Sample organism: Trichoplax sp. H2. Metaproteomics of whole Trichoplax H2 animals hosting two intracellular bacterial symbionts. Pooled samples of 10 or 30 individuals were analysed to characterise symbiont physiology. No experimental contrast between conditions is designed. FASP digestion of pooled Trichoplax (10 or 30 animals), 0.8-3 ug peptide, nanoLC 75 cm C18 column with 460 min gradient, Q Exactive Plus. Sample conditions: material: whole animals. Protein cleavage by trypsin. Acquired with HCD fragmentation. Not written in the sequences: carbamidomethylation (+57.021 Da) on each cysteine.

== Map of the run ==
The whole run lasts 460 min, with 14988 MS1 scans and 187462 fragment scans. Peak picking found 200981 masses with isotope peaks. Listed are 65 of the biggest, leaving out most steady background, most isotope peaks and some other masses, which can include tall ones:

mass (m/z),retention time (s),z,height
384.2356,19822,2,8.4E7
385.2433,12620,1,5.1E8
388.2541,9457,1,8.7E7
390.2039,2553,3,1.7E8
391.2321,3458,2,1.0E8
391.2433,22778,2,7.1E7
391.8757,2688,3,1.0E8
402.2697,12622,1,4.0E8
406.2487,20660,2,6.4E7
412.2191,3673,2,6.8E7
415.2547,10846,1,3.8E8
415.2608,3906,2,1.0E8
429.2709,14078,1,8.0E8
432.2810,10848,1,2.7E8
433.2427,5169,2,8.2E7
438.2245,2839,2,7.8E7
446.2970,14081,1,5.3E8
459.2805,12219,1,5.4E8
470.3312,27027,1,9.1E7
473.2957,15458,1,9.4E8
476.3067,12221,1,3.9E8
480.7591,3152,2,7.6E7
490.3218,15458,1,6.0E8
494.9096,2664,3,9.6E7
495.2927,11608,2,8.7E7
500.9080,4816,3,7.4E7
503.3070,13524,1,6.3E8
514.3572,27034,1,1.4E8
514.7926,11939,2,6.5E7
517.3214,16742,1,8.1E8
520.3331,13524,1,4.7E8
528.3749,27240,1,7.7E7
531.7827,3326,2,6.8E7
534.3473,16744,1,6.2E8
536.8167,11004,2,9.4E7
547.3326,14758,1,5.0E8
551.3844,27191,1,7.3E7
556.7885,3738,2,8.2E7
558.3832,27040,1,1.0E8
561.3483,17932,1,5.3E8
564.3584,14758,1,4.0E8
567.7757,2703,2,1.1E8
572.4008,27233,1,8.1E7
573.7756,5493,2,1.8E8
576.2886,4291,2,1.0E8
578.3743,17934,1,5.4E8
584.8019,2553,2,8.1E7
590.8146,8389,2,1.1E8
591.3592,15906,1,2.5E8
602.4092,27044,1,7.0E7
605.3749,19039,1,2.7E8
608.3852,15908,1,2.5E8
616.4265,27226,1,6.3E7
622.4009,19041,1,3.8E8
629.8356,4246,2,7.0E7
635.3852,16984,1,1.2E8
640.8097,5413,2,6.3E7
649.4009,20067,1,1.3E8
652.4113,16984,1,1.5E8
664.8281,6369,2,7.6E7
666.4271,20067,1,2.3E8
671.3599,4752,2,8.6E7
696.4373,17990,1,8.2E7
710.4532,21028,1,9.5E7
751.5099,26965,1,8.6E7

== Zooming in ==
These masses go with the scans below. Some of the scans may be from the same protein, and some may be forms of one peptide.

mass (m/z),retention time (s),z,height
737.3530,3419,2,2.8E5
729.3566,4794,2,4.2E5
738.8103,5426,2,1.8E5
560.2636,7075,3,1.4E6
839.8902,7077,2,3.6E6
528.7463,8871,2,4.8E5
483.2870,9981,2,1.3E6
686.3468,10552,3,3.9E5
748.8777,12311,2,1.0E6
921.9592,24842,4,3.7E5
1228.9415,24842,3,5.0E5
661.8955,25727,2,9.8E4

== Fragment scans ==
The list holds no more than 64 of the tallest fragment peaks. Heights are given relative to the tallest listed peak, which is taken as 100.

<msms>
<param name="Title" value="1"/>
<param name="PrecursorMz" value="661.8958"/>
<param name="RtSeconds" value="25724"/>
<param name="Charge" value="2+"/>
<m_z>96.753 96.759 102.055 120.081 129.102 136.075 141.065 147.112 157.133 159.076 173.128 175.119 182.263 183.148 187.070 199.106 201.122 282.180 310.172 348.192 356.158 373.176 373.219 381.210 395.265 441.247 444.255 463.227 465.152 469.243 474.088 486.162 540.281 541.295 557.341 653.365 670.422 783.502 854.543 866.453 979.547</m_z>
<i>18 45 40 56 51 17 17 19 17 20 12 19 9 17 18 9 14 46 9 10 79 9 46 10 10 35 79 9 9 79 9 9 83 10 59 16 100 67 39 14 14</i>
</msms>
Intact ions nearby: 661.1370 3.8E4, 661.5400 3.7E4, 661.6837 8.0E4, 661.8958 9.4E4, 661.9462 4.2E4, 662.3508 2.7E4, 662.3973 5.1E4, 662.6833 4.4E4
Interpreted peaks: y(1) (175.12), y(3) (373.22), y(4) (444.26), y(5) (557.34), y(6) (670.42), y(7) (783.50), y(8) (854.54), b(3) (356.16), b(4) (469.24), b(5) (540.28), b(6) (653.37), a(4) (441.25), internal PT (199.11), internal PLA (282.18), internal PLAL (395.27), F immonium (120.08)
Match: (pyro)-QFPLALILAPTR
Conf.: firm
Other contenders: n/a
Protein: RNA helicase (TRIADDRAFT_33552, B3SCV4, Trichoplax adhaerens)

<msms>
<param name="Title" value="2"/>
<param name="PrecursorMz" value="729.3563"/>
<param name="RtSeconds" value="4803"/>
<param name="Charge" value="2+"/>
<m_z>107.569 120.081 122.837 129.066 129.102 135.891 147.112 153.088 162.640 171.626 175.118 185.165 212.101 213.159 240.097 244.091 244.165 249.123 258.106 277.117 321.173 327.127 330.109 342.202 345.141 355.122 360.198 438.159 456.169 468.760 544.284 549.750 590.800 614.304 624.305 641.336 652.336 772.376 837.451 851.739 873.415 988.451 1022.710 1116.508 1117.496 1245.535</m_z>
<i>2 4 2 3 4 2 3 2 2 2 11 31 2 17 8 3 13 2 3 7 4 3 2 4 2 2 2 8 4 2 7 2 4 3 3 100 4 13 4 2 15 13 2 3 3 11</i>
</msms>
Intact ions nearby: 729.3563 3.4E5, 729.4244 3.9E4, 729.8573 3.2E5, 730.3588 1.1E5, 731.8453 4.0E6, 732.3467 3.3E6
Interpreted peaks: y(1) (175.12), y(3) (360.20), y(5) (544.28), y(6) (641.34), y(6)++ (321.17), y(7) (772.38), y(8) (873.42), y(9) (988.45), y(10) (1116.51), b(2) (213.16), b(3) (342.20), y(6)-NH3 (624.31), y(10)-H2O++ (549.75), a(2) (185.17), internal EQ-H2O (240.10), internal QD (244.09), internal EQ (258.11), internal QDT-H2O (327.13), internal QDT (345.14)
Match: IVEQDTMPPSGQR
Conf.: firm
Other contenders: n/a
Protein: RNA helicase (TRIADDRAFT_33552, B3SCV4, Trichoplax adhaerens)

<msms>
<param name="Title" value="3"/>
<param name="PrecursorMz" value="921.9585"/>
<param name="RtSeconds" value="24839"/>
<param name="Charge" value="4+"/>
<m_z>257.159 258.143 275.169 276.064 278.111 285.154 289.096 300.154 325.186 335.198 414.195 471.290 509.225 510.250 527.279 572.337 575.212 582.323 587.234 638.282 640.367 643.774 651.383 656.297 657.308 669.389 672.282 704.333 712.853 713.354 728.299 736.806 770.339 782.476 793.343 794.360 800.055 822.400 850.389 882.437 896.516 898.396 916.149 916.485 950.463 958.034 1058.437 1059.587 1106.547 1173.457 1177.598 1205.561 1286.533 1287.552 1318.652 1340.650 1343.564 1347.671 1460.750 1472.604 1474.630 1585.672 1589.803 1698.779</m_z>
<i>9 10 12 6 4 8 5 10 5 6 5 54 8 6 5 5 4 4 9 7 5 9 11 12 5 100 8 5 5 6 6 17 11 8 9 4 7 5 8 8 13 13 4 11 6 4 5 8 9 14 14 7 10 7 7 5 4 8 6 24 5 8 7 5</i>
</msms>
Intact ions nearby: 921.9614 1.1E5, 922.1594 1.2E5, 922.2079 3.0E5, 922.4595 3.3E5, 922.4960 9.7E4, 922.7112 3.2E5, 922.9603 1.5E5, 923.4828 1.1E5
Interpreted peaks: y(2) (275.17), y(4) (471.29), y(5) (572.34), y(6) (669.39), y(6)++ (335.20), y(7) (782.48), y(8) (896.52), y(9) (1059.59), y(11) (1347.67), y(12) (1460.75), y(13) (1589.80), b(4) (509.23), b(5) (656.30), b(6) (770.34), b(7) (898.40), b(8) (1058.44), b(9) (1173.46), b(9)++ (587.23), b(10) (1286.53), b(10)++ (643.77), b(11) (1343.56), b(11)++ (672.28), b(12) (1472.60), b(12)++ (736.81), b(13) (1585.67), b(13)++ (793.34), b(14) (1698.78), y(2)-H2O (257.16), y(2)-NH3 (258.14), y(6)-H2O (651.38), b(5)-H2O (638.28), b(12)-NH3++ (728.30), internal CD (276.06), internal YN (278.11), internal LGN (285.15), internal QC (289.10), internal LGE (300.15), internal NIP (325.19), internal GNIE (414.20)
Match: HIEEFNQCDLGEIILGNIELCQYNIPTPVQK
Conf.: firm
Other contenders: n/a
Protein: RNA helicase (TRIADDRAFT_33552, B3SCV4, Trichoplax adhaerens)

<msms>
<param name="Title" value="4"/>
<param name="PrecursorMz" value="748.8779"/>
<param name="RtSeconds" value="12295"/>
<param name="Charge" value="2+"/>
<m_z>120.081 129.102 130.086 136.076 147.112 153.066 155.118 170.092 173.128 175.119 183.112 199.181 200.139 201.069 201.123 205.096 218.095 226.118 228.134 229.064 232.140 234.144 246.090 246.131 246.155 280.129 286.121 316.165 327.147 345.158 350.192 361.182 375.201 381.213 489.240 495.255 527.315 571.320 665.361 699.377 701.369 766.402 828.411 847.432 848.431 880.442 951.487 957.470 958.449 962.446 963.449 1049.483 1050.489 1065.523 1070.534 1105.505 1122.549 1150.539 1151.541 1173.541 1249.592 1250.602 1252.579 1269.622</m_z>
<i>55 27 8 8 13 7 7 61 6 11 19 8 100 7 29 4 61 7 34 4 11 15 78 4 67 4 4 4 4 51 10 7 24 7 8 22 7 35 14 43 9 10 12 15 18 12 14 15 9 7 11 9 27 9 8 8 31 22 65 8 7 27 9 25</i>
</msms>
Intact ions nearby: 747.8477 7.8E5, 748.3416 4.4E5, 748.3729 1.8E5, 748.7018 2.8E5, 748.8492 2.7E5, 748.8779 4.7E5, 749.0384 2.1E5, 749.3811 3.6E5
Interpreted peaks: y(1) (147.11), y(2) (234.14), y(3) (381.21), y(4) (495.26), y(6) (665.36), y(7) (766.40), y(8) (880.44), y(9) (951.49), y(10) (1065.52), y(11) (1122.55), y(12) (1269.62), b(2) (228.13), b(3) (375.20), y(1)-H2O (129.10), y(1)-NH3 (130.09), a(2) (200.14), F immonium (120.08)
Match: NLFGNANTGINFSK
Conf.: firm
Other contenders: n/a
Protein: RNA helicase (TRIADDRAFT_33552, B3SCV4, Trichoplax adhaerens)
Looks chimeric with: NMVTSDFEPLDAR/2 at m/z 747.85, with y(1) (175.12), b(2) (246.09), y(2) (246.16), b(3) (345.16), y(3) (361.18), y(5) (571.32), y(7) (847.43), y(9) (1049.48), y(10) (1150.54)

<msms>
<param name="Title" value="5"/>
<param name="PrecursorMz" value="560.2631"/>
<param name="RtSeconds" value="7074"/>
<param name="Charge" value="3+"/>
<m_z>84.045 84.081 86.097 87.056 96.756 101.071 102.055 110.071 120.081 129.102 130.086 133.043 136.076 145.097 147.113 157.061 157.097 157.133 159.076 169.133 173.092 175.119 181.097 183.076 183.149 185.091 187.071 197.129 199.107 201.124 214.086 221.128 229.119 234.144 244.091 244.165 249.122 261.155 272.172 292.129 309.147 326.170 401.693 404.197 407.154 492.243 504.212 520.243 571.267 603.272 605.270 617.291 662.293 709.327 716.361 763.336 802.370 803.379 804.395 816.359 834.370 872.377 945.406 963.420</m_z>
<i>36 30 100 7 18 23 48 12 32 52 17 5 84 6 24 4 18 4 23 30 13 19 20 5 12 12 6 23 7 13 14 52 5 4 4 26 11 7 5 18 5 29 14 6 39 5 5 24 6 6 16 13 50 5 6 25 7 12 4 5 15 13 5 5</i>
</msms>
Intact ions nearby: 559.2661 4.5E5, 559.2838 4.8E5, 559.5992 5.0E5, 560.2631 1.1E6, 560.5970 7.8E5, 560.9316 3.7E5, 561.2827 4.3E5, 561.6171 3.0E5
Interpreted peaks: y(1) (147.11), y(2) (244.17), y(3) (404.20), y(5) (605.27), y(6) (662.29), y(7) (763.34), y(8) (834.37), y(9) (963.42), b(2) (292.13), b(3) (407.15), b(4) (520.24), b(5) (617.29), b(6) (716.36), y(1)-H2O (129.10), y(1)-NH3 (130.09), y(8)-H2O (816.36), y(9)-H2O (945.41), y(11)-H2O++ (571.27), a(4) (492.24), internal AT-CO (145.10), internal TG (159.08), internal PV-CO (169.13), internal AT (173.09), internal PV (197.13), internal DI-CO (201.12), internal DI (229.12), internal QD (244.09), internal DIP (326.17), E-H2O immonium (84.05), K-NH3 immonium (84.08), L/I immonium (86.10), N immonium (87.06), Q immonium (101.07), E immonium (102.06), C(cam) immonium (133.04), Y immonium (136.08)
Match: YQDIPVEATGSNCPK
Conf.: firm
Other contenders: n/a
Protein: RNA helicase (TRIADDRAFT_33552, B3SCV4, Trichoplax adhaerens)

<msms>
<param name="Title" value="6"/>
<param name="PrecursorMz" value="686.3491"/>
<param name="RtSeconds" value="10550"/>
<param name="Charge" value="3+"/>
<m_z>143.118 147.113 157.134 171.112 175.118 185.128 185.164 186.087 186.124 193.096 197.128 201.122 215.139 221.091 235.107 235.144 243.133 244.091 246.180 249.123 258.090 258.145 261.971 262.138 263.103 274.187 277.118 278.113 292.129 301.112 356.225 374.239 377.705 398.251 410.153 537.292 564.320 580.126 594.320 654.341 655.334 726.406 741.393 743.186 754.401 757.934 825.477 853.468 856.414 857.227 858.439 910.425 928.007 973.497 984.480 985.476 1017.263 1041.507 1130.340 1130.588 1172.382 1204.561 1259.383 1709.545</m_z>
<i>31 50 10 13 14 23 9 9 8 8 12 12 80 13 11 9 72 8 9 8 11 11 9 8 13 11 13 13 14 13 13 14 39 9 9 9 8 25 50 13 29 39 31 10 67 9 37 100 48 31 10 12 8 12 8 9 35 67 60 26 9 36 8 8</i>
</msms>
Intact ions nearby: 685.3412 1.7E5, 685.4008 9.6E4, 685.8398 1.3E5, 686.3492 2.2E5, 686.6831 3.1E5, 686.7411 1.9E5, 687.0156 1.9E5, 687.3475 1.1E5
Interpreted peaks: y(1) (147.11), y(2) (246.18), y(3) (374.24), y(4) (537.29), y(5) (594.32), y(6) (741.39), y(7) (856.41), y(9) (984.48), y(10) (1041.51), y(11) (1204.56), b(2) (171.11), b(4) (398.25), b(6) (655.33), b(7) (754.40), b(7)++ (377.71), b(8) (853.47), b(11) (1130.59), y(8)-NH3 (910.43), a(2) (143.12), a(7) (726.41), a(8) (825.48), internal GGA (186.09), internal YG-CO (193.10), internal YG (221.09), internal DF-CO (235.11), internal GAD (244.09), internal PC (258.09), internal DF (263.10), internal YGG (278.11), internal YQ (292.13), internal GGAD (301.11), y(9) iso1 (985.48)
Match: AVARPCVVYGGADFGYQVK
Conf.: firm
Other contenders: n/a
Protein: RNA helicase (TRIADDRAFT_33552, B3SCV4, Trichoplax adhaerens)

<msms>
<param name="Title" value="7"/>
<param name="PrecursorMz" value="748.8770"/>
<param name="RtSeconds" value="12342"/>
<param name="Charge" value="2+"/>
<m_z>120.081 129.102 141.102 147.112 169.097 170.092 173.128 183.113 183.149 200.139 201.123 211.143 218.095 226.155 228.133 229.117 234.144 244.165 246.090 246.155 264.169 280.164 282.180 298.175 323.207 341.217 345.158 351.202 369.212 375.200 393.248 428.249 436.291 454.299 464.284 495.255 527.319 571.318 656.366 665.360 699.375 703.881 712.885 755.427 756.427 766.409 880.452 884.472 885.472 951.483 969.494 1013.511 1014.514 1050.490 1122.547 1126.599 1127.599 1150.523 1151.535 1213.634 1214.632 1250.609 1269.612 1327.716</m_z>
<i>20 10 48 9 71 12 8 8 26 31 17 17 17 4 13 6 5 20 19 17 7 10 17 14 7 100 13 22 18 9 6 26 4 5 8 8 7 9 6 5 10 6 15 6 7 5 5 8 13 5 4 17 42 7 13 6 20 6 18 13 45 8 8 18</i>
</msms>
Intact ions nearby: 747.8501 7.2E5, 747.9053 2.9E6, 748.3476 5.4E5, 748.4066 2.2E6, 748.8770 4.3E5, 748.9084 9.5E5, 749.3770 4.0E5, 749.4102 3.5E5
Same precursor as scan 4. Recurring here: scan 4's y(2), y(4), y(6), y(7), y(8), y(9), y(11) and y(12).
Interpreted peaks: y(1) (147.11), y(2) (234.14), y(4) (495.26), y(6) (665.36), y(7) (766.41), y(8) (880.45), y(9) (951.48), y(11) (1122.55), y(12) (1269.61), b(2) (228.13), b(3) (375.20), y(1)-H2O (129.10), a(2) (200.14), F immonium (120.08)
Match: NLFGNANTGINFSK
Conf.: good
Other contenders: n/a
Protein: RNA helicase (TRIADDRAFT_33552, B3SCV4, Trichoplax adhaerens)
Looks chimeric with: APLSIEEVEVSPPK/2 at m/z 747.90, with b(2) (169.10), y(2) (244.17), b(3) (282.18), y(3) (341.22), b(4) (369.21), y(4) (428.25), y(5) (527.32), y(7) (755.43), y(8) (884.47), y(9) (1013.51), y(10) (1126.60), y(11) (1213.63)

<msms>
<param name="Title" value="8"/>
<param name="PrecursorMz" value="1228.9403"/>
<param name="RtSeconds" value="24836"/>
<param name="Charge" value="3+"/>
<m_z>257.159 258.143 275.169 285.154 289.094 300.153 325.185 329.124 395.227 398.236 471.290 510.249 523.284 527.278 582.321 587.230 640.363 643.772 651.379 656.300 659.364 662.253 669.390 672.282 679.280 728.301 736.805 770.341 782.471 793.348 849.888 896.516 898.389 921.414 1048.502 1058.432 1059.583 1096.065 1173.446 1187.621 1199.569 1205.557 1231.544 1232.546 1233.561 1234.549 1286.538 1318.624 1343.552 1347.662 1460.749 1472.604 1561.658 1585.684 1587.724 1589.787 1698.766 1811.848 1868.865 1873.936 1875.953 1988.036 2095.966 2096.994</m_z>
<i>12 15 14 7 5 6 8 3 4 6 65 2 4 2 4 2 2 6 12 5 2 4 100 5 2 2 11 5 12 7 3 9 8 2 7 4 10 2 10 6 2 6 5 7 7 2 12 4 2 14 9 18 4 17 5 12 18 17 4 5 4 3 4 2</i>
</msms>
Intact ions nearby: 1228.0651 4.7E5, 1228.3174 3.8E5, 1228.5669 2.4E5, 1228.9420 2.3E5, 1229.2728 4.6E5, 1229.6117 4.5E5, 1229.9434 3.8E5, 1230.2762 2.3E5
The same neutral mass as scan 3, at another charge and at about the same time. The peaks in common include that scan's y(4), y(6), y(7), y(8), y(9), y(11), y(12) and y(13).
Interpreted peaks: y(2) (275.17), y(4) (471.29), y(6) (669.39), y(7) (782.47), y(8) (896.52), y(9) (1059.58), y(10) (1187.62), y(11) (1347.66), y(12) (1460.75), y(13) (1589.79), y(16) (1873.94), b(5) (656.30), b(6) (770.34), b(7) (898.39), b(8) (1058.43), b(9) (1173.45), b(9)++ (587.23), b(10) (1286.54), b(10)++ (643.77), b(11) (1343.55), b(11)++ (672.28), b(12) (1472.60), b(12)++ (736.81), b(13) (1585.68), b(13)++ (793.35), b(14) (1698.77), b(14)++ (849.89), b(15) (1811.85), b(16) (1868.87), b(18)++ (1048.50), y(2)-H2O (257.16), y(2)-NH3 (258.14), y(6)-H2O (651.38), internal LGN (285.15), internal QC (289.09), internal LGE (300.15), internal NIP (325.19), internal PTPV (395.23), internal ILGN (398.24), internal PTPVQ (523.28)
Match: HIEEFNQCDLGEIILGNIELCQYNIPTPVQK
Conf.: firm
Other contenders: n/a
Protein: RNA helicase (TRIADDRAFT_33552, B3SCV4, Trichoplax adhaerens)

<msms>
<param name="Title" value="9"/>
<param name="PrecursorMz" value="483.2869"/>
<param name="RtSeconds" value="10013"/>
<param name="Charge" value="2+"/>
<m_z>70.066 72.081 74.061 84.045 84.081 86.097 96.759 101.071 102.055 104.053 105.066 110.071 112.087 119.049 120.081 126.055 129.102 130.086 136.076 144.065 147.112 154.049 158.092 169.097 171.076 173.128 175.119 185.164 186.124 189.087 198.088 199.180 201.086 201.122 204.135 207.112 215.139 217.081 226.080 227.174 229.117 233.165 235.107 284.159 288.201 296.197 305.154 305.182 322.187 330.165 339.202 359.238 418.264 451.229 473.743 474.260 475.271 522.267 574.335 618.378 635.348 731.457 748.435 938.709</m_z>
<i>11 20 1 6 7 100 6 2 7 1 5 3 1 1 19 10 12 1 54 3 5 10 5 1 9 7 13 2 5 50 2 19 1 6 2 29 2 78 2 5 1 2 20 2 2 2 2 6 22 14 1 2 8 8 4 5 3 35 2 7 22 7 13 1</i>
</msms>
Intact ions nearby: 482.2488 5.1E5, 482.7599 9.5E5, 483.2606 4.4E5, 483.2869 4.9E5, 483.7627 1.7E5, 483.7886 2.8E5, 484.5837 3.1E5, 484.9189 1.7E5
Interpreted peaks: y(1) (147.11), y(2) (204.14), y(3) (305.18), y(4) (418.26), y(6) (618.38), y(7) (731.46), b(2) (235.11), y(1)-H2O (129.10), y(1)-NH3 (130.09), y(2)-H2O (186.12), y(4)-NH3++ (201.12), a(2) (207.11), T immonium (74.06), K-NH3 immonium (84.08), L/I immonium (86.10), Y immonium (136.08)
Match: YAISIITGK
Conf.: firm
Other contenders: n/a
Protein: RNA helicase (TRIADDRAFT_33552, B3SCV4, Trichoplax adhaerens)
Looks chimeric with: SELLAEFR/2 at m/z 482.76, with y(1) (175.12), b(2) (217.08), y(2) (322.19), b(3) (330.17), y(3) (451.23), y(4) (522.27), y(5) (635.35), y(6) (748.44)

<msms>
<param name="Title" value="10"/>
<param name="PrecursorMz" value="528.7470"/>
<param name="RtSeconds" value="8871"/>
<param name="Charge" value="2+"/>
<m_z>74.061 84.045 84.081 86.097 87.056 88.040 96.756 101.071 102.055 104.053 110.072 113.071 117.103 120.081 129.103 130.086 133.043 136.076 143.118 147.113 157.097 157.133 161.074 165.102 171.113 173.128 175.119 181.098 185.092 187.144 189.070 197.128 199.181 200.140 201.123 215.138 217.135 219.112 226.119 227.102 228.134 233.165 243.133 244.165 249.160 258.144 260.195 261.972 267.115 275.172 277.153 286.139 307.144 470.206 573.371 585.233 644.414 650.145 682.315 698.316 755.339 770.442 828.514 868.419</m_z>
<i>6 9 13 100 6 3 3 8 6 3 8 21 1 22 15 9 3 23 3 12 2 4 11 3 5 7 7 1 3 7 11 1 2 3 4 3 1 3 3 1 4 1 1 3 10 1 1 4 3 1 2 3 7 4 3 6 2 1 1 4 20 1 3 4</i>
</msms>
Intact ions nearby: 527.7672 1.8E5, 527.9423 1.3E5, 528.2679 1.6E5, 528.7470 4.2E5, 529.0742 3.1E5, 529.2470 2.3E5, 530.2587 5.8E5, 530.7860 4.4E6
Interpreted peaks: y(1) (147.11), y(2) (307.14), y(3) (470.21), y(4) (585.23), y(5) (698.32), y(6) (755.34), y(7) (868.42), b(2) (189.07), y(1)-H2O (129.10), y(1)-NH3 (130.09), a(2) (161.07), internal IG-CO (143.12), internal IG (171.11), internal GLD (286.14), K-NH3 immonium (84.08), L/I immonium (86.10), D immonium (88.04), M immonium (104.05), C(cam) immonium (133.04), Y immonium (136.08)
Match: GMIGLDYCK
Conf.: firm
Other contenders: n/a
Protein: RNA helicase (TRIADDRAFT_33552, B3SCV4, Trichoplax adhaerens)

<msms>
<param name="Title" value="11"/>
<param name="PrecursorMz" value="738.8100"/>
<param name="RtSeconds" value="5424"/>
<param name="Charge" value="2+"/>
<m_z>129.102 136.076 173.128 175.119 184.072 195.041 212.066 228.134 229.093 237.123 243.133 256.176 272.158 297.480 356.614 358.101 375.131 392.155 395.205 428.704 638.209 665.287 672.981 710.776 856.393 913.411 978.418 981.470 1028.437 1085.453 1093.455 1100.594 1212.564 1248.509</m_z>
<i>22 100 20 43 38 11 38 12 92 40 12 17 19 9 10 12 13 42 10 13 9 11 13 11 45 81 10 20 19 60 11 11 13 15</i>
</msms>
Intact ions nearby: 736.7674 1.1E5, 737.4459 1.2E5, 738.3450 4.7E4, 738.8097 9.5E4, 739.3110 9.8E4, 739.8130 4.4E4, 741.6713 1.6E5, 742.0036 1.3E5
Interpreted peaks: y(1) (175.12), y(3) (395.21), y(8) (856.39), y(8)++ (428.70), y(9) (913.41), y(10) (1028.44), y(11) (1085.45), y(12) (1248.51), b(2) (229.09), b(3) (392.16), b(2)-NH3 (212.07), b(3)-NH3 (375.13), Y immonium (136.08)
Match: NNYGN(deam)GPGSGYGYR
Conf.: firm
Other contenders: n/a
Protein: RNA helicase (TRIADDRAFT_33552, B3SCV4, Trichoplax adhaerens)

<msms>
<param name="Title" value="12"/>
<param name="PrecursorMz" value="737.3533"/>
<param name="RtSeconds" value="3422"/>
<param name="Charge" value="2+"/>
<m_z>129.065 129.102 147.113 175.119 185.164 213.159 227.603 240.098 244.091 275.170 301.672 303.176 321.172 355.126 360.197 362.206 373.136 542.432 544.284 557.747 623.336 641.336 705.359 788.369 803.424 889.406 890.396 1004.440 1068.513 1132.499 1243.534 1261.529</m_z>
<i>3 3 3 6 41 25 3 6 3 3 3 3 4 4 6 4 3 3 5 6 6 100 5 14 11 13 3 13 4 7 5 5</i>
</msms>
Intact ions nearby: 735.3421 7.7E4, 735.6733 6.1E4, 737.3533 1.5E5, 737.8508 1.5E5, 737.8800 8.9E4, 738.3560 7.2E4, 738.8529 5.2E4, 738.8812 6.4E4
Relative to scan 2, this peptide measures about 15.99 Da heavier. Recurring here: that scan's b(2), y(1), y(3), y(5), y(6) and y(6)++. Shifted by that mass: that scan's y(7) to 788.37, y(8) to 889.41, y(9) to 1004.44, y(10) to 1132.50.
Interpreted peaks: y(1) (175.12), y(2) (303.18), y(3) (360.20), y(5) (544.28), y(6) (641.34), y(6)++ (321.17), y(7) (788.37), y(8) (889.41), y(9) (1004.44), y(10) (1132.50), y(11) (1261.53), b(2) (213.16), y(10)-H2O++ (557.75), y(11)-H2O (1243.53), a(2) (185.16), internal QD (244.09), internal EQD-H2O (355.13), internal EQD (373.14)
Match: IVEQDTM(ox)PPSGQR
Conf.: firm
Other contenders: n/a
Protein: RNA helicase (TRIADDRAFT_33552, B3SCV4, Trichoplax adhaerens)

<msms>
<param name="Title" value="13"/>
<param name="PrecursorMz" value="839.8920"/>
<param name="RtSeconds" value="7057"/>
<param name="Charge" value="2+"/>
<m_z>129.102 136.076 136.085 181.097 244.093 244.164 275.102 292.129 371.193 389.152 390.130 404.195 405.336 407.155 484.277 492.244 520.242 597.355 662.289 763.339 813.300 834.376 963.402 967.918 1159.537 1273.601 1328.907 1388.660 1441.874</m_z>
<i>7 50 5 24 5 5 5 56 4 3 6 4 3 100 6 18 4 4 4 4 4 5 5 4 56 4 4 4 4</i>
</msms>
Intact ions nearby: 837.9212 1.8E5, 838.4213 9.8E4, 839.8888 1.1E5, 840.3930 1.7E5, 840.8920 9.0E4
The same neutral mass as scan 5, at another charge and at about the same time. The peaks in common include scan 5's b(2), b(3), b(4), y(2), y(3), y(6), y(7) and y(8).
Interpreted peaks: y(2) (244.16), y(3) (404.20), y(6) (662.29), y(7) (763.34), y(8) (834.38), y(11) (1159.54), b(2) (292.13), b(3) (407.16), b(4) (520.24), y(1)-H2O (129.10), b(2)-NH3 (275.10), b(3)-NH3 (390.13), a(4) (492.24), internal QD (244.09), Y immonium (136.08)
Match: YQDIPVEATGSNCPK
Conf.: firm
Other contenders: n/a
Protein: RNA helicase (TRIADDRAFT_33552, B3SCV4, Trichoplax adhaerens)

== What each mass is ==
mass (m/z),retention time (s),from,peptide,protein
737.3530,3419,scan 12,IVEQDTM(ox)PPSGQR,RNA helicase (B3SCV4)
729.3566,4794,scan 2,IVEQDTMPPSGQR,RNA helicase (B3SCV4)
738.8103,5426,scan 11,NNYGN(deam)GPGSGYGYR,RNA helicase (B3SCV4)
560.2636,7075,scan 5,YQDIPVEATGSNCPK,RNA helicase (B3SCV4)
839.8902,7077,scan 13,YQDIPVEATGSNCPK,RNA helicase (B3SCV4)
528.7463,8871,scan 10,GMIGLDYCK,RNA helicase (B3SCV4)
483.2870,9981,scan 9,YAISIITGK,RNA helicase (B3SCV4)
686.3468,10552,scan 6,AVARPCVVYGGADFGYQVK,RNA helicase (B3SCV4)
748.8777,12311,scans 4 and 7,NLFGNANTGINFSK,RNA helicase (B3SCV4)
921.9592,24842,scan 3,HIEEFNQCDLGEIILGNIELCQYNIPTPVQK,RNA helicase (B3SCV4)
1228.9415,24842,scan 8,HIEEFNQCDLGEIILGNIELCQYNIPTPVQK,RNA helicase (B3SCV4)
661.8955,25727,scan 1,(pyro)-QFPLALILAPTR,RNA helicase (B3SCV4)

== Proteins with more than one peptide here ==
- Scans 1, 2, 3, 4, 5, 6, 7, 8, 9, 10, 11, 12 and 13: 9 peptides of RNA helicase (TRIADDRAFT_33552, B3SCV4, Trichoplax adhaerens). These scans cover residues 39-52, 75-143, 187-198, 215-233, 256-264 and 286-298 of its 524 residues.